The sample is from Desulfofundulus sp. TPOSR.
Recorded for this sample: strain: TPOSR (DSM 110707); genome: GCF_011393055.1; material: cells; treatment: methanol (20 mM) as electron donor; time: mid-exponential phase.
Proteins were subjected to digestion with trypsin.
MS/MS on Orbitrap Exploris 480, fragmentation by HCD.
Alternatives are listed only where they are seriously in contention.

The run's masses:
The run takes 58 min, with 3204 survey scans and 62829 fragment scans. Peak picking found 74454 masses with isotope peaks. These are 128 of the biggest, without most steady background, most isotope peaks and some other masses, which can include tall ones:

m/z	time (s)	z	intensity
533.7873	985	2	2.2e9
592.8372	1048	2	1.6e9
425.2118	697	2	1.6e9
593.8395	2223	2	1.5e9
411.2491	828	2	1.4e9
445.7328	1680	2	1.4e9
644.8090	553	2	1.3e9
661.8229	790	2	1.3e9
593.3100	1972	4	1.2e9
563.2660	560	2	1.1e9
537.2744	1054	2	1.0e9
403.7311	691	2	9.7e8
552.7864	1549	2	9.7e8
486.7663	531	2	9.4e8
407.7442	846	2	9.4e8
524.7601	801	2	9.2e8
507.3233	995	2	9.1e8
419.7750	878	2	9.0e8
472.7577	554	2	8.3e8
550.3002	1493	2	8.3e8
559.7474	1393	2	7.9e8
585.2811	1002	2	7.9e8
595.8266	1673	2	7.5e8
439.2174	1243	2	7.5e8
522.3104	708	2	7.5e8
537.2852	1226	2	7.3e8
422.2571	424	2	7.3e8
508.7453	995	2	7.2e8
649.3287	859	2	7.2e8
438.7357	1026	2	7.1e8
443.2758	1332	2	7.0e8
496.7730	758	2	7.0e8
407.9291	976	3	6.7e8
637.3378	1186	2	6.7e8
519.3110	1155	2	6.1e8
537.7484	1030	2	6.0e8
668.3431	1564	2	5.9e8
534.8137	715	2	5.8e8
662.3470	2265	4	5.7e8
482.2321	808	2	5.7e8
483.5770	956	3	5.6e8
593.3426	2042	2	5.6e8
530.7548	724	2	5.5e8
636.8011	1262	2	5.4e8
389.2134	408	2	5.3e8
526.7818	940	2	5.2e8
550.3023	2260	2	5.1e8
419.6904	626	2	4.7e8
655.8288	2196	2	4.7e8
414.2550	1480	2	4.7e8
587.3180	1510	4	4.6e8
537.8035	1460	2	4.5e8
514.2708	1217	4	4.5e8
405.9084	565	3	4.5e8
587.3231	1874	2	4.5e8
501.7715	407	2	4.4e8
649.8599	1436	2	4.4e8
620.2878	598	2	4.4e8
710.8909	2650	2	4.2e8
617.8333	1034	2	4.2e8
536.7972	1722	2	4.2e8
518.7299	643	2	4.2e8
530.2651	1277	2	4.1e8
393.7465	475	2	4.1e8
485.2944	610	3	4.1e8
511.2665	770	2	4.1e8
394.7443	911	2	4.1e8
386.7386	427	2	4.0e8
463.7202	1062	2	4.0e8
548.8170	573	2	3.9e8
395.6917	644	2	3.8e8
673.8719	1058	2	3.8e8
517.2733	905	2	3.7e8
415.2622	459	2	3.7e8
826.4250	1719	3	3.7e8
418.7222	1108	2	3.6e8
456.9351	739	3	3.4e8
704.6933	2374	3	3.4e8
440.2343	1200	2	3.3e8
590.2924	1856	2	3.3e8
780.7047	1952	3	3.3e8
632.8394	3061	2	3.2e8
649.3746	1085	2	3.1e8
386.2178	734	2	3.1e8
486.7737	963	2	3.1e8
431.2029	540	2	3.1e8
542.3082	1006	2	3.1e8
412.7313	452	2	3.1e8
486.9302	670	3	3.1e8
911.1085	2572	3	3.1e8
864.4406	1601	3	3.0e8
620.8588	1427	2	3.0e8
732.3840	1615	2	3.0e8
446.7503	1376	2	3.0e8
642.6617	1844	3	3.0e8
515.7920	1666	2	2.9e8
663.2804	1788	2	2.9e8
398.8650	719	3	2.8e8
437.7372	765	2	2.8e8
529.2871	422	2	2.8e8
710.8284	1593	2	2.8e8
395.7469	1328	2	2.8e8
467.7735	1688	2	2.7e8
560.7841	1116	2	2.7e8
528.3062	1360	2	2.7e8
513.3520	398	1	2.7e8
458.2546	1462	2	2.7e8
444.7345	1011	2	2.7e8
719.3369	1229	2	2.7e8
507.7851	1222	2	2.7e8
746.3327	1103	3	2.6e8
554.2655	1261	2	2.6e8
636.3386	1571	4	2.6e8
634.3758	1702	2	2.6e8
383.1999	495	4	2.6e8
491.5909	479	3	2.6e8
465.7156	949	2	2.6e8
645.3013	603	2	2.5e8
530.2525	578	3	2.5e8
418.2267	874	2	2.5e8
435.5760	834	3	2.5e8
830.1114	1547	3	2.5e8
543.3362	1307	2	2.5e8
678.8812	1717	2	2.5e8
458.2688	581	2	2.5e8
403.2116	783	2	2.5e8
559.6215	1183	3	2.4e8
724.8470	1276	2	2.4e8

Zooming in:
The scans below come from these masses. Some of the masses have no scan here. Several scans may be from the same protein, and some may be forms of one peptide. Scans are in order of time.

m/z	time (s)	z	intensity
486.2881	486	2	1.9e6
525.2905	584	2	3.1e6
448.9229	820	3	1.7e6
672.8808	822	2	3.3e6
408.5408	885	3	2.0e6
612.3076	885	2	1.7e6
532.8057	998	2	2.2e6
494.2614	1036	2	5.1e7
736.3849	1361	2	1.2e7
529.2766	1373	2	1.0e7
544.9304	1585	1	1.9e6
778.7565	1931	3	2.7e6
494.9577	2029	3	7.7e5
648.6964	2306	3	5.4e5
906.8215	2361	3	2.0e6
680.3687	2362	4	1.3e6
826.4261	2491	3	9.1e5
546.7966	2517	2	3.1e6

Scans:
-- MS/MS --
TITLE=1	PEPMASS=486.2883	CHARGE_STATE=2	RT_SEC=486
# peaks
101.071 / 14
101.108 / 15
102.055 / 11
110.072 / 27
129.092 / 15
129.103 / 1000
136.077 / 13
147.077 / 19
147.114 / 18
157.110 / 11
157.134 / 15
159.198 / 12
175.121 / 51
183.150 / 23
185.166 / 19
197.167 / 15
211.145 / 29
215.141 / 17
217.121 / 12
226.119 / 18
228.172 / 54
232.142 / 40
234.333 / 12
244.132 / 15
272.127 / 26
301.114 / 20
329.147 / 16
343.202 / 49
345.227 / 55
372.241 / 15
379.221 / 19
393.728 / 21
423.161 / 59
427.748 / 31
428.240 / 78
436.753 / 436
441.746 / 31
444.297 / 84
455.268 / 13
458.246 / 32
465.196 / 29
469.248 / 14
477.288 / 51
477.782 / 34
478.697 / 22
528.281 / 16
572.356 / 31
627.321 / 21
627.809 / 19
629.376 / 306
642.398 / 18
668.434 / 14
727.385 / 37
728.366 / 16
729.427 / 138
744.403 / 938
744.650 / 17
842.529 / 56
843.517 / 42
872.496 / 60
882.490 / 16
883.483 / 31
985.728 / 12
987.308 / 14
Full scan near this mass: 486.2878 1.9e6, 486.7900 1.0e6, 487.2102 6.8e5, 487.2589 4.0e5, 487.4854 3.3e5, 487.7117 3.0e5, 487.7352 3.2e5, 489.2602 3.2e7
Marked peaks: 175.121 = y1 | 232.142 = y2 | 345.227 = y3 | 444.297 = y4 | 572.356 = y5 | 629.376 = y6 | 744.403 = y7 | 872.496 = y8 | 436.753 = y8^2 | 228.172 = b2 | 343.202 = b3 | 528.281 = b5 | 157.110 = y1-18 | 727.385 = y7-17 | 427.748 = y8-18^2 | 428.240 = y8-17^2 | 211.145 = b2-17 | 477.288 = prec-18^2 | 477.782 = prec-17^2 | 244.132 = internal-KD | 301.114 = internal-DGQ | 101.071 = Q immonium | 101.108 = K immonium
Rank 1: VKDGQVIGR
Confidence: high

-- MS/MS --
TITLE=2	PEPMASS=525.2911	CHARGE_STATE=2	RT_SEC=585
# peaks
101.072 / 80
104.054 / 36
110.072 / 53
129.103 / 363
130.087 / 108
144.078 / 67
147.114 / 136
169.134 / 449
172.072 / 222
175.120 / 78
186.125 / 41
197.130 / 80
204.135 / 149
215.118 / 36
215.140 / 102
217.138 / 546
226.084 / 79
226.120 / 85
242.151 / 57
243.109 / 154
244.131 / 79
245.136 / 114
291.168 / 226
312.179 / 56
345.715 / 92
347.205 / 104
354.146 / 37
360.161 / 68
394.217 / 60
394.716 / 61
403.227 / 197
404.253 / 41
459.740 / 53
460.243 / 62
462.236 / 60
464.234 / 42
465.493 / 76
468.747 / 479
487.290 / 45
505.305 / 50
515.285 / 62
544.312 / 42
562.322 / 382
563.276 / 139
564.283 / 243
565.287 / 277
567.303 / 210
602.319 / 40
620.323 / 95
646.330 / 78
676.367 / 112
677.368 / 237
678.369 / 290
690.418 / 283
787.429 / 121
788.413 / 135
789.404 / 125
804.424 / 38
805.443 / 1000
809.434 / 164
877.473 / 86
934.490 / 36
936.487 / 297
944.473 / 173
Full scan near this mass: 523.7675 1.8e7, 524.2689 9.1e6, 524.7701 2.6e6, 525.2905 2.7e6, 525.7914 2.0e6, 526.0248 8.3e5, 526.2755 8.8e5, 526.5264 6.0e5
Marked peaks: 147.114 = y1 | 204.135 = y2 | 291.168 = y3 | 404.253 = y4 | 505.305 = y5 | 562.322 = y6 | 690.418 = y7 | 345.715 = y7^2 | 805.443 = y8 | 403.227 = y8^2 | 936.487 = y9 | 468.747 = y9^2 | 245.136 = b2 | 360.161 = b3 | 646.330 = b6 | 129.103 = y1-18 | 130.087 = y1-17 | 186.125 = y2-18 | 487.290 = y5-18 | 544.312 = y6-18 | 787.429 = y8-18 | 788.413 = y8-17 | 394.217 = y8-18^2 | 394.716 = y8-17^2 | 459.740 = y9-18^2 | 217.138 = a2 | 197.130 = internal-TI-18 | 215.140 = internal-TI | 244.131 = internal-DK | 104.054 = M immonium | 460.243 = y9-18^2 M+1
Rank 1: LMDKGTISGK
Confidence: high

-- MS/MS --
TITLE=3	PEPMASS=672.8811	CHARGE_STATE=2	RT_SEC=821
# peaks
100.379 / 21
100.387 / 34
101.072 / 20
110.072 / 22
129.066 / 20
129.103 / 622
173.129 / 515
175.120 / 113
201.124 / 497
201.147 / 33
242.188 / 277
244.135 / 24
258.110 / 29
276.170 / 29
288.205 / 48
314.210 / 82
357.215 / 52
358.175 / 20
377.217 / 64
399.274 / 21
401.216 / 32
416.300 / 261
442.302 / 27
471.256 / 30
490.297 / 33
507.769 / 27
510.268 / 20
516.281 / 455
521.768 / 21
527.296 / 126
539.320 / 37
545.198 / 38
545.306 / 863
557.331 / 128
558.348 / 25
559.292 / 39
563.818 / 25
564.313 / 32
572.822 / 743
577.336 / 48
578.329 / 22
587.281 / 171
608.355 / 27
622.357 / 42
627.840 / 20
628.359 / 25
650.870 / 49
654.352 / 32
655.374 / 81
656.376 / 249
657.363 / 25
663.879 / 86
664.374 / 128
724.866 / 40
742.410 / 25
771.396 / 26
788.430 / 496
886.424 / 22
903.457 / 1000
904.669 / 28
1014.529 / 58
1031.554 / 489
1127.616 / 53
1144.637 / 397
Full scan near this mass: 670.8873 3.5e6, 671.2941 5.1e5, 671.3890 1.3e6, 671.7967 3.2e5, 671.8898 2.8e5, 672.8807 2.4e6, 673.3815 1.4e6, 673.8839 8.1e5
Marked peaks: 175.120 = y1 | 276.170 = y2 | 377.217 = y3 | 490.297 = y4 | 577.336 = y5 | 788.430 = y7 | 903.457 = y8 | 1031.554 = y9 | 516.281 = y9^2 | 1144.637 = y10 | 572.822 = y10^2 | 622.357 = y11^2 | 201.124 = b2 | 314.210 = b3 | 442.302 = b4 | 557.331 = b5 | 656.376 = y6-18 | 657.363 = y6-17 | 771.396 = y7-17 | 886.424 = y8-17 | 1014.529 = y9-17 | 507.769 = y9-17^2 | 1127.616 = y10-17 | 563.818 = y10-18^2 | 564.313 = y10-17^2 | 539.320 = b5-18 | 654.352 = b6-17 | 173.129 = a2 | 663.879 = prec-18^2 | 664.374 = prec-17^2 | 242.188 = internal-LK | 357.215 = internal-LKD | 358.175 = internal-KDN | 471.256 = internal-LKDN
Rank 1: TVLKDNPSLTTR
Confidence: high

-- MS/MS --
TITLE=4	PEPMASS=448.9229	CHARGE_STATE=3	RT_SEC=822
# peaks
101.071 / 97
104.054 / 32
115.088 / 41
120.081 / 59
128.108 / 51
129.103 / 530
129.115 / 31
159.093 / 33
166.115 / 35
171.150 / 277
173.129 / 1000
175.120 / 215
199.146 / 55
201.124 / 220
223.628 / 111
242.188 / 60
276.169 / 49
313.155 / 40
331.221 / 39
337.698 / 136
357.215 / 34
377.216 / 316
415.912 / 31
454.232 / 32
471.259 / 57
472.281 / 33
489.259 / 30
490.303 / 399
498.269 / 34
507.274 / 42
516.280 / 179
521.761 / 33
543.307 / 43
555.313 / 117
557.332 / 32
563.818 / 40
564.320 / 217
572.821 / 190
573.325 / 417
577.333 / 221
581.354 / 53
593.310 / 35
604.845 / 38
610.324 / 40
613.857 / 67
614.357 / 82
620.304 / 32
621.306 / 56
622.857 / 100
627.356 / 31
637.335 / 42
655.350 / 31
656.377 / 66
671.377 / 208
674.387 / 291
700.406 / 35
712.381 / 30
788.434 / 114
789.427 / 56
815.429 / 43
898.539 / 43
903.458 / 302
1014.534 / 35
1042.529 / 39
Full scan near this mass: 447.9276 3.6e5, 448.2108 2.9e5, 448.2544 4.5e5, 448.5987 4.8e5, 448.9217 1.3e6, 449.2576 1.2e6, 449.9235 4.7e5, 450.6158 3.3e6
The same neutral mass as scan 3, at another charge and at about the same time. Shared peaks include scan 3's y2, y3, y4, y5, y7, y8, y9^2 and y10^2.
Marked peaks: 175.120 = y1 | 276.169 = y2 | 377.216 = y3 | 490.303 = y4 | 577.333 = y5 | 674.387 = y6 | 337.698 = y6^2 | 788.434 = y7 | 903.458 = y8 | 516.280 = y9^2 | 572.821 = y10^2 | 201.124 = b2 | 557.332 = b5 | 671.377 = b6 | 656.377 = y6-18 | 1014.534 = y9-17 | 507.274 = y9-18^2 | 563.818 = y10-18^2 | 173.129 = a2 | 242.188 = internal-LK | 357.215 = internal-LKD | 471.259 = internal-LKDN | 129.115 = R immonium
Rank 1: TVLKDNPSLTTR
Confidence: high

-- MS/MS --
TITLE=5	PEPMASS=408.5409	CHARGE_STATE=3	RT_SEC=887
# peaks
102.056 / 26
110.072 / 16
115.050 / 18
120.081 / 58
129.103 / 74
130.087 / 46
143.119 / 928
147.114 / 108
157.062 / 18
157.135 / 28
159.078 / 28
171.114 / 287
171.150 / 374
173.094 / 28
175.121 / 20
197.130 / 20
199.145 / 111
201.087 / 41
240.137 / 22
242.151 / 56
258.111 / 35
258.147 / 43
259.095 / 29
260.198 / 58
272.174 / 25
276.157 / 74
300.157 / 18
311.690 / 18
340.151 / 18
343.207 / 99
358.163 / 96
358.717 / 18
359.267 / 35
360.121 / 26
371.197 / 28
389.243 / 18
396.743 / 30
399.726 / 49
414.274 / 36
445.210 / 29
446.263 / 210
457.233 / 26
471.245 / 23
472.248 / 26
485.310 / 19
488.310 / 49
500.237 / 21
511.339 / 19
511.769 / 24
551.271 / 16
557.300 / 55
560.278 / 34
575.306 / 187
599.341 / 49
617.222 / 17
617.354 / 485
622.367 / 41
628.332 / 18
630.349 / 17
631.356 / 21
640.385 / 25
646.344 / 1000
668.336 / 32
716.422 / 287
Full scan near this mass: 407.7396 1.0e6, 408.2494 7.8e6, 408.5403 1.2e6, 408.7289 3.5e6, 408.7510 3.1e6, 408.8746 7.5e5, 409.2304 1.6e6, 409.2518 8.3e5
Marked peaks: 147.114 = y1 | 260.198 = y2 | 414.274 = y4 | 485.310 = y5 | 622.367 = y6 | 311.690 = y6^2 | 396.743 = y8^2 | 511.769 = y10^2 | 129.103 = y1-18 | 130.087 = y1-17 | 560.278 = y11-17^2 | 110.072 = H immonium
Rank 1: SNDDGIHAPGLK
Confidence: fairly high

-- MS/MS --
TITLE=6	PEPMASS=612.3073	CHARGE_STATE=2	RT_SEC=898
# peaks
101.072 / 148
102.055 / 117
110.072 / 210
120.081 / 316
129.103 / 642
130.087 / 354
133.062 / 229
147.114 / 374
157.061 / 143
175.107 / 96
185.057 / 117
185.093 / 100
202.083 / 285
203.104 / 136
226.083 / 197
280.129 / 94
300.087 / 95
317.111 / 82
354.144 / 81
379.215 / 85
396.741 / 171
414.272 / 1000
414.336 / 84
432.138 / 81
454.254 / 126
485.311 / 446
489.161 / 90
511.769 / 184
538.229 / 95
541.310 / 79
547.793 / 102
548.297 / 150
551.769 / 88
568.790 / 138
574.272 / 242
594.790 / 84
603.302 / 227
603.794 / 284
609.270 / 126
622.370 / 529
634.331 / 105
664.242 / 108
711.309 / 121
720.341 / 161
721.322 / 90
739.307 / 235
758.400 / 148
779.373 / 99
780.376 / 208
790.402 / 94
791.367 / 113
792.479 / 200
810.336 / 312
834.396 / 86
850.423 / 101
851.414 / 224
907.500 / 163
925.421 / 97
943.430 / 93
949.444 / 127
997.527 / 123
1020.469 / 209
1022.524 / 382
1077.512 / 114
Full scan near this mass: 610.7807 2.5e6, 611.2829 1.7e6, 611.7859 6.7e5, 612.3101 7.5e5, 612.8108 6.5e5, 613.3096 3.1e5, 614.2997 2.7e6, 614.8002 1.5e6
Same neutral mass as scan 5, in a different charge state and at about the same time. The peaks in common include scan 5's y1, y4, y5, y6, y8^2 and y10^2.
Marked peaks: 147.114 = y1 | 414.272 = y4 | 485.311 = y5 | 622.370 = y6 | 792.479 = y8 | 396.741 = y8^2 | 907.500 = y9 | 454.254 = y9^2 | 1022.524 = y10 | 511.769 = y10^2 | 568.790 = y11^2 | 202.083 = b2 | 317.111 = b3 | 432.138 = b4 | 489.161 = b5 | 739.307 = b7 | 810.336 = b8 | 1077.512 = b11 | 129.103 = y1-18 | 130.087 = y1-17 | 185.057 = b2-17 | 300.087 = b3-17 | 711.309 = a7 | 603.302 = prec-18^2 | 603.794 = prec-17^2 | 110.072 = H immonium
Rank 1: SNDDGIHAPGLK
Confidence: high

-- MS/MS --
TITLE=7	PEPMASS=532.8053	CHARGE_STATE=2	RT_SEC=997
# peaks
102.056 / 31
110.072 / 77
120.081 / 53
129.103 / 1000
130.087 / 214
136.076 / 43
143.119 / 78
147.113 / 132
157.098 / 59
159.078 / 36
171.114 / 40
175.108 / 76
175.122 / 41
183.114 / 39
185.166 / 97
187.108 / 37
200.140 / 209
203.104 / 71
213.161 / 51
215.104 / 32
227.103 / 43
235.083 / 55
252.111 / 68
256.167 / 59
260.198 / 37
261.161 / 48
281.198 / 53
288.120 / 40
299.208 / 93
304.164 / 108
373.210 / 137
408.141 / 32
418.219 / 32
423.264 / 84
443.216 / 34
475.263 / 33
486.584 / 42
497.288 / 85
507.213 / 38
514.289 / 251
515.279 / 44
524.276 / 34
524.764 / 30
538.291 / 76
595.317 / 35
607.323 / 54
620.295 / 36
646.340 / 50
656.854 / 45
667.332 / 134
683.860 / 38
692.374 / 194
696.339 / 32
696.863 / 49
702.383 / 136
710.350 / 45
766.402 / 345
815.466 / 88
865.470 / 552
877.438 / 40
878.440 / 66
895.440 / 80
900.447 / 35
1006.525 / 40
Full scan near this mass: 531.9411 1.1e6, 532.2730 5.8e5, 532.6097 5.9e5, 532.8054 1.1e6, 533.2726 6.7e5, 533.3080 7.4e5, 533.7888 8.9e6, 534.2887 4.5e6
Marked peaks: 147.113 = y1 | 260.198 = y2 | 423.264 = y3 | 538.291 = y4 | 667.332 = y5 | 766.402 = y6 | 865.470 = y7 | 497.288 = y8^2 | 200.140 = b2 | 299.208 = b3 | 129.103 = y1-18 | 130.087 = y1-17 | 183.114 = b2-17 | 281.198 = b3-18 | 408.141 = internal-EDY | 443.216 = internal-VVED | 507.213 = internal-VEDY | 102.056 = E immonium | 136.076 = Y immonium
Rank 1: AKVVEDYLK
Confidence: high

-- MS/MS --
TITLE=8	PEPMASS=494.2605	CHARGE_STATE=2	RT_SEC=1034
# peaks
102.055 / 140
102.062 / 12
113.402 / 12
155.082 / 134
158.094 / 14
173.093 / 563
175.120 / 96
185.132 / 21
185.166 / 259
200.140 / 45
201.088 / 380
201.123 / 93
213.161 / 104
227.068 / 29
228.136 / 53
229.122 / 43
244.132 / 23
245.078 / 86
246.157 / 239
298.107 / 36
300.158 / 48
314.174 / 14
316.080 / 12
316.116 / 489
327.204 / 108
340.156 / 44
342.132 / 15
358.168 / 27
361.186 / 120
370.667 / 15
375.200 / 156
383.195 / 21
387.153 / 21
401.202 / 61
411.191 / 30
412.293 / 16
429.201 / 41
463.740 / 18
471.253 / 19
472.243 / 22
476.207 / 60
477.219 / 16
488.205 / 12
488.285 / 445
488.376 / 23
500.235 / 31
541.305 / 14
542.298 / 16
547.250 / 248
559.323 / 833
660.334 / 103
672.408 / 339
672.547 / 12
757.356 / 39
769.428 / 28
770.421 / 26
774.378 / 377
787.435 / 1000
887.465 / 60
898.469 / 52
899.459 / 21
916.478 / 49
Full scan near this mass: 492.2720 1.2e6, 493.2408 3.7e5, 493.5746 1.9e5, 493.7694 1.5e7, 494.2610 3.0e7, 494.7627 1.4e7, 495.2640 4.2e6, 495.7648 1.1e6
Marked peaks: 175.120 = y1 | 246.157 = y2 | 375.200 = y3 | 488.285 = y4 | 559.323 = y5 | 672.408 = y6 | 787.435 = y7 | 916.478 = y8 | 201.088 = b2 | 316.116 = b3 | 429.201 = b4 | 500.235 = b5 | 158.094 = y1-17 | 542.298 = y5-17 | 769.428 = y7-18 | 898.469 = y8-18 | 899.459 = y8-17 | 298.107 = b3-18 | 411.191 = b4-18 | 173.093 = a2 | 401.202 = a4 | 472.243 = a5 | 227.068 = internal-ED-18 | 245.078 = internal-ED | 300.158 = internal-DLA | 314.174 = internal-ALE | 102.055 = E immonium
Rank 1: AEDLALEAR
Confidence: high

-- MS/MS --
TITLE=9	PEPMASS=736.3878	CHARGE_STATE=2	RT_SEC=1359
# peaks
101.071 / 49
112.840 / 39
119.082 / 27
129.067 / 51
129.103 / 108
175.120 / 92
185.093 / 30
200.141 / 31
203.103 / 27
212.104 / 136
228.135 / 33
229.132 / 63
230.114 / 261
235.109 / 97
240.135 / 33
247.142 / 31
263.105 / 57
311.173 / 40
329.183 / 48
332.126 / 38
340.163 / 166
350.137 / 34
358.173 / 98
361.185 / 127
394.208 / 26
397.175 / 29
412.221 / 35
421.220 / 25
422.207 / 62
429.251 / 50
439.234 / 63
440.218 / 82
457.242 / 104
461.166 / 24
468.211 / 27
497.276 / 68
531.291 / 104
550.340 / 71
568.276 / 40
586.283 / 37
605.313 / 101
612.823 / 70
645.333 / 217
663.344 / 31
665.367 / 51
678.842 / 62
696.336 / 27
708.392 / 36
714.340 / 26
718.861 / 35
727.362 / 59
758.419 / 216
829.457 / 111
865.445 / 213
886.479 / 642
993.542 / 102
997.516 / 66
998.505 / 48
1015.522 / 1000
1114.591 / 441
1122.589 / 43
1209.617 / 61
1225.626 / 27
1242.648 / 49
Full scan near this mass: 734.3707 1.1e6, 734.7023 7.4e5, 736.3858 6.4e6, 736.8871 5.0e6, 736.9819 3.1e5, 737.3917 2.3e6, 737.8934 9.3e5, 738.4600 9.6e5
Marked peaks: 175.120 = y1 | 361.185 = y3 | 531.291 = y5 | 645.333 = y6 | 758.419 = y7 | 829.457 = y8 | 886.479 = y9 | 1015.522 = y10 | 1114.591 = y11 | 1242.648 = y12 | 129.067 = b2 | 230.114 = b3 | 358.173 = b4 | 457.242 = b5 | 586.283 = b6 | 714.340 = b8 | 997.516 = y10-18 | 1225.626 = y12-17 | 612.823 = y12-18^2 | 663.344 = y13-18^2 | 212.104 = b3-18 | 340.163 = b4-18 | 439.234 = b5-18 | 440.218 = b5-17 | 568.276 = b6-18 | 696.336 = b8-18 | 101.071 = a2 | 429.251 = a5 | 200.141 = internal-QV-28 | 228.135 = internal-QV | 311.173 = internal-TQV-18 | 329.183 = internal-TQV
Rank 1: GATQVEGAINGIGER
Confidence: fairly high

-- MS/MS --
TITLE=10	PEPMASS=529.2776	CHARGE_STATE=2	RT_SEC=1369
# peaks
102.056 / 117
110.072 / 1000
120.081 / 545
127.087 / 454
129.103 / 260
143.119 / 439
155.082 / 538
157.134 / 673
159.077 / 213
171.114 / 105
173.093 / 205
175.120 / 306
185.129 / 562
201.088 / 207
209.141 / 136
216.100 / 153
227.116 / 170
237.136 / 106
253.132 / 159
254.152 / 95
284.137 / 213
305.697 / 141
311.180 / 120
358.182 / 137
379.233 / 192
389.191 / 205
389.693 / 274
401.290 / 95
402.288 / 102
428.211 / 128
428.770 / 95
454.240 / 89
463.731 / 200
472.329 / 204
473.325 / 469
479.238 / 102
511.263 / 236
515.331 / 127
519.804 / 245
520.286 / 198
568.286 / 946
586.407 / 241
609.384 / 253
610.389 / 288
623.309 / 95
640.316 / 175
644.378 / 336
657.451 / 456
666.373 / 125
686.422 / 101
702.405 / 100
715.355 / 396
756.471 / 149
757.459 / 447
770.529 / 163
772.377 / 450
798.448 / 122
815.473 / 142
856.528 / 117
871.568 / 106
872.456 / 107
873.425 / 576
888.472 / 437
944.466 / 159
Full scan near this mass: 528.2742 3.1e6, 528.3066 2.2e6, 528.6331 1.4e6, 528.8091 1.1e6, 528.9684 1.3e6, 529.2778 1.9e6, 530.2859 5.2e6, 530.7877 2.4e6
Marked peaks: 227.116 = y2 | 284.137 = y3 | 454.240 = y5 | 511.263 = y6 | 568.286 = y7 | 715.355 = y8 | 358.182 = y8^2 | 772.377 = y9 | 873.425 = y10 | 944.466 = y11 | 185.129 = b2 | 428.211 = y10-18^2 | 463.731 = y11-18^2 | 157.134 = a2 | 110.072 = H immonium | 120.081 = F immonium
Rank 1: LATGFGGGLGHA
Confidence: high

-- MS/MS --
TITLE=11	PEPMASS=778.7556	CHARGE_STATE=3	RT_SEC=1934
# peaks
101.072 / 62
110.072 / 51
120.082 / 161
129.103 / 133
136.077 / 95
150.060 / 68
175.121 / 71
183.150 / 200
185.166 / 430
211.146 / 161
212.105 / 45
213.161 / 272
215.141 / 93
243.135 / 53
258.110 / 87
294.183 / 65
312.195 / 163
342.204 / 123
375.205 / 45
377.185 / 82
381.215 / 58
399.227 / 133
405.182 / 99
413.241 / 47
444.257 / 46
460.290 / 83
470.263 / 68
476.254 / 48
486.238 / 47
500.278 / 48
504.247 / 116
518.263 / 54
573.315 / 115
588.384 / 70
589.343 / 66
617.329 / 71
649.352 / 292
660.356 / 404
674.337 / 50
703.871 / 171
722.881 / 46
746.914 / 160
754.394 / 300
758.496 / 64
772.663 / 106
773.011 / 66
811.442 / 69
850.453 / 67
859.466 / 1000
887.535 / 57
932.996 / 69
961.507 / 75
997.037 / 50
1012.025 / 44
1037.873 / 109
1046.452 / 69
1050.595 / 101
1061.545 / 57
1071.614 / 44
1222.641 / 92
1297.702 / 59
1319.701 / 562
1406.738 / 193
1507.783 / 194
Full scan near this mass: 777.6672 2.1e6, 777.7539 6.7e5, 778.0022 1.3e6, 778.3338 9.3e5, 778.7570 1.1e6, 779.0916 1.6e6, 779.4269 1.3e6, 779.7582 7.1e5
Marked peaks: 175.121 = y1 | 460.290 = y4 | 588.384 = y5 | 758.496 = y7 | 887.535 = y8 | 1050.595 = y9 | 1222.641 = y11 | 1319.701 = y12 | 660.356 = y12^2 | 1406.738 = y13 | 703.871 = y13^2 | 1507.783 = y14 | 754.394 = y14^2 | 859.466 = y16^2 | 932.996 = y17^2 | 961.507 = y18^2 | 997.037 = y19^2 | 1061.545 = y20^2 | 213.161 = b2 | 342.204 = b3 | 413.241 = b4 | 470.263 = b5 | 617.329 = b6 | 850.453 = y16-18^2 | 185.166 = a2 | 183.150 = internal-PI-28 | 211.146 = internal-PI | 215.141 = internal-IT | 243.135 = internal-IE | 258.110 = internal-EAG | 294.183 = internal-PIT-18 | 312.195 = internal-PIT | 399.227 = internal-PITS | 405.182 = internal-EAGF | 120.082 = F immonium | 136.077 = Y immonium
Rank 1: VIEAGFPITSPGDYEAVKTIAR
Confidence: high

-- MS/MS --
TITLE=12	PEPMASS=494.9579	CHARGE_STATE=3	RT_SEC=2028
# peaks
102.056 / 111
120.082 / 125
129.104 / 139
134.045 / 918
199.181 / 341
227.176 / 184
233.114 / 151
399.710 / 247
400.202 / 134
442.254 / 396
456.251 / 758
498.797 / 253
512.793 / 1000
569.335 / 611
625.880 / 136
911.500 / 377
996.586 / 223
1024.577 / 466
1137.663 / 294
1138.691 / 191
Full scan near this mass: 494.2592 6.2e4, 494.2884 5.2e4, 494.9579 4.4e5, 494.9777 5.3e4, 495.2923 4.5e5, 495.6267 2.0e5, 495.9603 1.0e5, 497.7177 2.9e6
Marked peaks: 134.045 = y1 | 233.114 = y2 | 227.176 = b2 | 1024.577 = b8 | 512.793 = b8^2 | 1137.663 = b9 | 569.335 = b9^2 | 625.880 = b10^2 | 199.181 = a2 | 996.586 = a8 | 120.082 = F immonium
Rank 1: ILPHRYPFLLVD
Confidence: fairly high

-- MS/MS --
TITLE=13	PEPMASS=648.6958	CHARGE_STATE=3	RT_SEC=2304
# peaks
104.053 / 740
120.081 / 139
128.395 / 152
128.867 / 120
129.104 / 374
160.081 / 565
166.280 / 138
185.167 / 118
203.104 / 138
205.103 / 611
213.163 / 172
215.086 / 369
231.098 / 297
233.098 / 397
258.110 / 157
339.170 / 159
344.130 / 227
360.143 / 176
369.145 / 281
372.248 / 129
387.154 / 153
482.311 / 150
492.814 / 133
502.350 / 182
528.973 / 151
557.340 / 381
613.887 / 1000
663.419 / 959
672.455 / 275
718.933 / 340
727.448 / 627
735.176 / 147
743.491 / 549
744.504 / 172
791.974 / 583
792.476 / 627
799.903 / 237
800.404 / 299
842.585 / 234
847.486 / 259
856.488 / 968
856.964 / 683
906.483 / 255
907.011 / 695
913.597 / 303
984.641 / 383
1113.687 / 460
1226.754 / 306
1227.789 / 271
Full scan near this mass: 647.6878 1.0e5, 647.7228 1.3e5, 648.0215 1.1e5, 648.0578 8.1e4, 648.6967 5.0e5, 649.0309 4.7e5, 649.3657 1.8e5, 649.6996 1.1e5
Marked peaks: 502.350 = y4 | 672.455 = y6 | 743.491 = y7 | 372.248 = y7^2 | 913.597 = y9 | 984.641 = y10 | 492.814 = y10^2 | 1113.687 = y11 | 557.340 = y11^2 | 1226.754 = y12 | 613.887 = y12^2 | 663.419 = y13^2 | 727.448 = y14^2 | 791.974 = y15^2 | 129.104 = y1-18 | 718.933 = y14-17^2 | 258.110 = internal-EQ | 104.053 = M immonium | 792.476 = y15^2 M+1
Rank 1: M[Oxidation]DPEQVIEAAVAAVKRAK via the M+2 peak
Confidence: fairly high

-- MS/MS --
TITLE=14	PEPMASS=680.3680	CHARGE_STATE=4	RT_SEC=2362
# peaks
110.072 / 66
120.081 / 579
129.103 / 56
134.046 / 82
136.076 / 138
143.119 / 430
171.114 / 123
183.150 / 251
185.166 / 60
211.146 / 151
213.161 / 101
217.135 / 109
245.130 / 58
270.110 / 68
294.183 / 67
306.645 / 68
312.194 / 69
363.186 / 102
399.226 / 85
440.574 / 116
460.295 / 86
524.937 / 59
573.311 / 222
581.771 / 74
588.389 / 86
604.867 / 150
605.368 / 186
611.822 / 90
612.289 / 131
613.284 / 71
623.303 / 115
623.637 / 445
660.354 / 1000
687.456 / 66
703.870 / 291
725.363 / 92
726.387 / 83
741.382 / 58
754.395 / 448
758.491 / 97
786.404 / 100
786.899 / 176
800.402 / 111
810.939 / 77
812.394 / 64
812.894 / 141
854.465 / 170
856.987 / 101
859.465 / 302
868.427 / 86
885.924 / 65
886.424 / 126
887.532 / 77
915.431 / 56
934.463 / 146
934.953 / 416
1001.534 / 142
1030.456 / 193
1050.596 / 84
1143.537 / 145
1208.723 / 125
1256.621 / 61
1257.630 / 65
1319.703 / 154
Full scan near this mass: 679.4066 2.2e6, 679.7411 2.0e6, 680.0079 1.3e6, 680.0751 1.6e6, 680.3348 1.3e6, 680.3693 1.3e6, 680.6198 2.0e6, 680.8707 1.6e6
Compared with scan 11, the neutral mass is about 384.20 Da heavier. The peaks in common include that scan's y7, y8, y9, y12, y12^2, y13^2, y14^2 and y16^2. Moved by the same mass: scan 11's b5 to 854.465 (b9 here), b6 to 1001.534 (b10 here).
Marked peaks: 460.295 = y4 | 588.389 = y5 | 687.456 = y6 | 758.491 = y7 | 887.532 = y8 | 1050.596 = y9 | 611.822 = y11^2 | 1319.703 = y12 | 660.354 = y12^2 | 440.574 = y12^3 | 703.870 = y13^2 | 754.395 = y14^2 | 810.939 = y15^2 | 859.465 = y16^2 | 573.311 = y16^3 | 171.114 = b2 | 854.465 = b9 | 1001.534 = b10 | 143.119 = a2 | 183.150 = internal-PI-28 | 185.166 = internal-VI-28 | 211.146 = internal-PI | 213.161 = internal-VI | 217.135 = internal-FP-28 | 245.130 = internal-FP | 270.110 = internal-PGD | 294.183 = internal-PIT-18 | 312.194 = internal-PIT | 399.226 = internal-PITS | 120.081 = F immonium | 136.076 = Y immonium
Rank 1: LGVDVIEAGFPITSPGDYEAVKTIAR
Confidence: high

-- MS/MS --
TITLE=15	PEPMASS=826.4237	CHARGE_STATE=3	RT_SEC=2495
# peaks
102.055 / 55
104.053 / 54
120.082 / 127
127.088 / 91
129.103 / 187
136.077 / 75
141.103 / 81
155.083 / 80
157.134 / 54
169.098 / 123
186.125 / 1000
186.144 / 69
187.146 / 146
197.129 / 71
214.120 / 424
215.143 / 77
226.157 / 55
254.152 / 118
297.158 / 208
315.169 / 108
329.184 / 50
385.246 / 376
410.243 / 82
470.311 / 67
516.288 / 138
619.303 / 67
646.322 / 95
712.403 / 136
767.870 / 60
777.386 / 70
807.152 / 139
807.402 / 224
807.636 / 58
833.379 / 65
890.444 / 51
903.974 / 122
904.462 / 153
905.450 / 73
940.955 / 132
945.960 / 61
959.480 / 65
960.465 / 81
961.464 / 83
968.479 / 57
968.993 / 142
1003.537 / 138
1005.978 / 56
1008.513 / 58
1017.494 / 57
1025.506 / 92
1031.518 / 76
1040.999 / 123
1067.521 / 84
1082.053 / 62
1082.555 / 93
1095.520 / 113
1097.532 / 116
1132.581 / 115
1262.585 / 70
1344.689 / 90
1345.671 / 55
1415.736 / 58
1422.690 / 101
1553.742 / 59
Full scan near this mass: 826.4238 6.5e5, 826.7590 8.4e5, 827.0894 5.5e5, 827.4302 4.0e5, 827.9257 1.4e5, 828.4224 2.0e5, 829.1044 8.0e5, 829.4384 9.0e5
Marked peaks: 385.246 = y4 | 516.288 = y5 | 712.403 = y7 | 1003.537 = y10 | 1344.689 = y13 | 1415.736 = y14 | 903.974 = y17^2 | 968.479 = y18^2 | 1025.506 = y19^2 | 1082.053 = y20^2 | 1132.581 = y21^2 | 214.120 = b2 | 315.169 = b3 | 1095.520 = b20^2 | 959.480 = y18-18^2 | 297.158 = b3-18 | 410.243 = b4-18 | 1553.742 = b14-18 | 777.386 = b14-18^2 | 186.125 = a2 | 127.088 = internal-PG-28 | 155.083 = internal-PG | 197.129 = internal-PV | 254.152 = internal-PGV | 329.184 = internal-TIN | 619.303 = internal-PGHPVM | 102.055 = E immonium | 104.053 = M immonium | 120.082 = F immonium | 1082.555 = y20^2 M+1
Rank 1: NVTINEPFFAGHFPGHPVMPGVL
Confidence: high

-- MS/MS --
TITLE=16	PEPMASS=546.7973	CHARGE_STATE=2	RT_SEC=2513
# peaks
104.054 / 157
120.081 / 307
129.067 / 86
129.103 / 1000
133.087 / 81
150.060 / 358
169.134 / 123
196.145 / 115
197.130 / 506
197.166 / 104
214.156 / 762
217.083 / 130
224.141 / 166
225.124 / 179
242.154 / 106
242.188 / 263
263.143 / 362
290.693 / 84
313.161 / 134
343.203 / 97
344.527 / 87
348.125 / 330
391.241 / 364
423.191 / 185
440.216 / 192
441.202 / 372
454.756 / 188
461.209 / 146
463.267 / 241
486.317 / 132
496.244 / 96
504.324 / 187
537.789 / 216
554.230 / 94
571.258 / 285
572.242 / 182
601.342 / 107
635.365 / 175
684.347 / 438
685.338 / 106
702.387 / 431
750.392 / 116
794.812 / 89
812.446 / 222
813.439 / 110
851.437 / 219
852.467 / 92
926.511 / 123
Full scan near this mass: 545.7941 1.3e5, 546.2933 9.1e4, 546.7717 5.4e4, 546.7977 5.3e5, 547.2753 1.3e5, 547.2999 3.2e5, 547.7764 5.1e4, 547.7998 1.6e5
Marked peaks: 150.060 = y1 | 263.143 = y2 | 391.241 = y3 | 504.324 = y4 | 635.365 = y5 | 750.392 = y6 | 851.437 = y7 | 242.154 = b2 | 343.203 = b3 | 486.317 = y4-18 | 224.141 = b2-18 | 225.124 = b2-17 | 440.216 = b4-18 | 441.202 = b4-17 | 571.258 = b5-18 | 572.242 = b5-17 | 684.347 = b6-18 | 685.338 = b6-17 | 812.446 = b7-18 | 926.511 = b8-17 | 463.267 = b8-18^2 | 214.156 = a2 | 537.789 = prec-18^2 | 217.083 = internal-TD | 242.188 = internal-LK | 348.125 = internal-TDM | 461.209 = internal-LTDM | 104.054 = M immonium
Rank 1: QLTDMLKLM
Confidence: high

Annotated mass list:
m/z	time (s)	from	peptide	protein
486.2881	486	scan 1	VKDGQVIGR	Riboflavin biosynthesis protein RibD (A0A1M6KFI5)
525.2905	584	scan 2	LMDKGTISGK	gatB
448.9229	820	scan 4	TVLKDNPSLTTR	Riboflavin biosynthesis protein RibD (A0A1M6KFI5)
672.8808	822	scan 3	TVLKDNPSLTTR	Riboflavin biosynthesis protein RibD (A0A1M6KFI5)
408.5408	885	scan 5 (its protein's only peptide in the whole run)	SNDDGIHAPGLK	surE (rests on one peptide)
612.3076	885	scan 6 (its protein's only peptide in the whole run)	SNDDGIHAPGLK	surE (rests on one peptide)
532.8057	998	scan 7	AKVVEDYLK	gatB
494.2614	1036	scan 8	AEDLALEAR	C_GCAxxG_C_C family probable redox protein (A0A1M6KWE7)
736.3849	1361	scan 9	GATQVEGAINGIGER	a variant or close relative of leuA
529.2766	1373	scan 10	LATGFGGGLGHA	C_GCAxxG_C_C family probable redox protein (A0A1M6KWE7)
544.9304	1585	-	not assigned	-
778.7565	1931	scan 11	VIEAGFPITSPGDYEAVKTIAR	leuA
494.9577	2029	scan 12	ILPHRYPFLLVD	fabZ
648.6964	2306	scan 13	M[Oxidation]DPEQVIEAAVAAVKRAK via the M+2 peak	a variant or close relative of leuA
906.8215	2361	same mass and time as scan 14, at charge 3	LGVDVIEAGFPITSPGDYEAVKTIAR	leuA
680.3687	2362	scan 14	LGVDVIEAGFPITSPGDYEAVKTIAR	leuA
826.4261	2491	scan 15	NVTINEPFFAGHFPGHPVMPGVL	fabZ
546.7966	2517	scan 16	QLTDMLKLM	gatB

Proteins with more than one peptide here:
- Scans 1, 3 and 4: 2 peptides of Riboflavin biosynthesis protein RibD (SAMN02745219_02869, A0A1M6KFI5, Desulfofundulus thermosubterraneus). These scans cover residues 54-62 and 218-229 of its 396 residues.
- Scans 2, 7 and 16: 3 peptides of Aspartyl/glutamyl-tRNA(Asn/Gln) amidotransferase subunit B (gatB, A0A1M6ITQ7, Desulfofundulus thermosubterraneus). These scans cover residues 374-390 and 436-444 of its 481 residues.
- Scans 8 and 10: 2 peptides of C_GCAxxG_C_C family probable redox protein (SAMN02745219_02990, A0A1M6KWE7, Desulfofundulus thermosubterraneus). These scans cover residues 2-10 and 46-57 of its 145 residues.
- Scans 9, 11, 13 and 14: 4 peptides of 2-isopropylmalate synthase (leuA, A0A1M6E579, Desulfofundulus thermosubterraneus) or of its close relatives.
- Scans 12 and 15: 2 peptides of 3-hydroxyacyl-[acyl-carrier-protein] dehydratase FabZ (fabZ, A0A1M6I1C4, Desulfofundulus thermosubterraneus). These scans cover residues 38-49 and 65-87 of its 168 residues.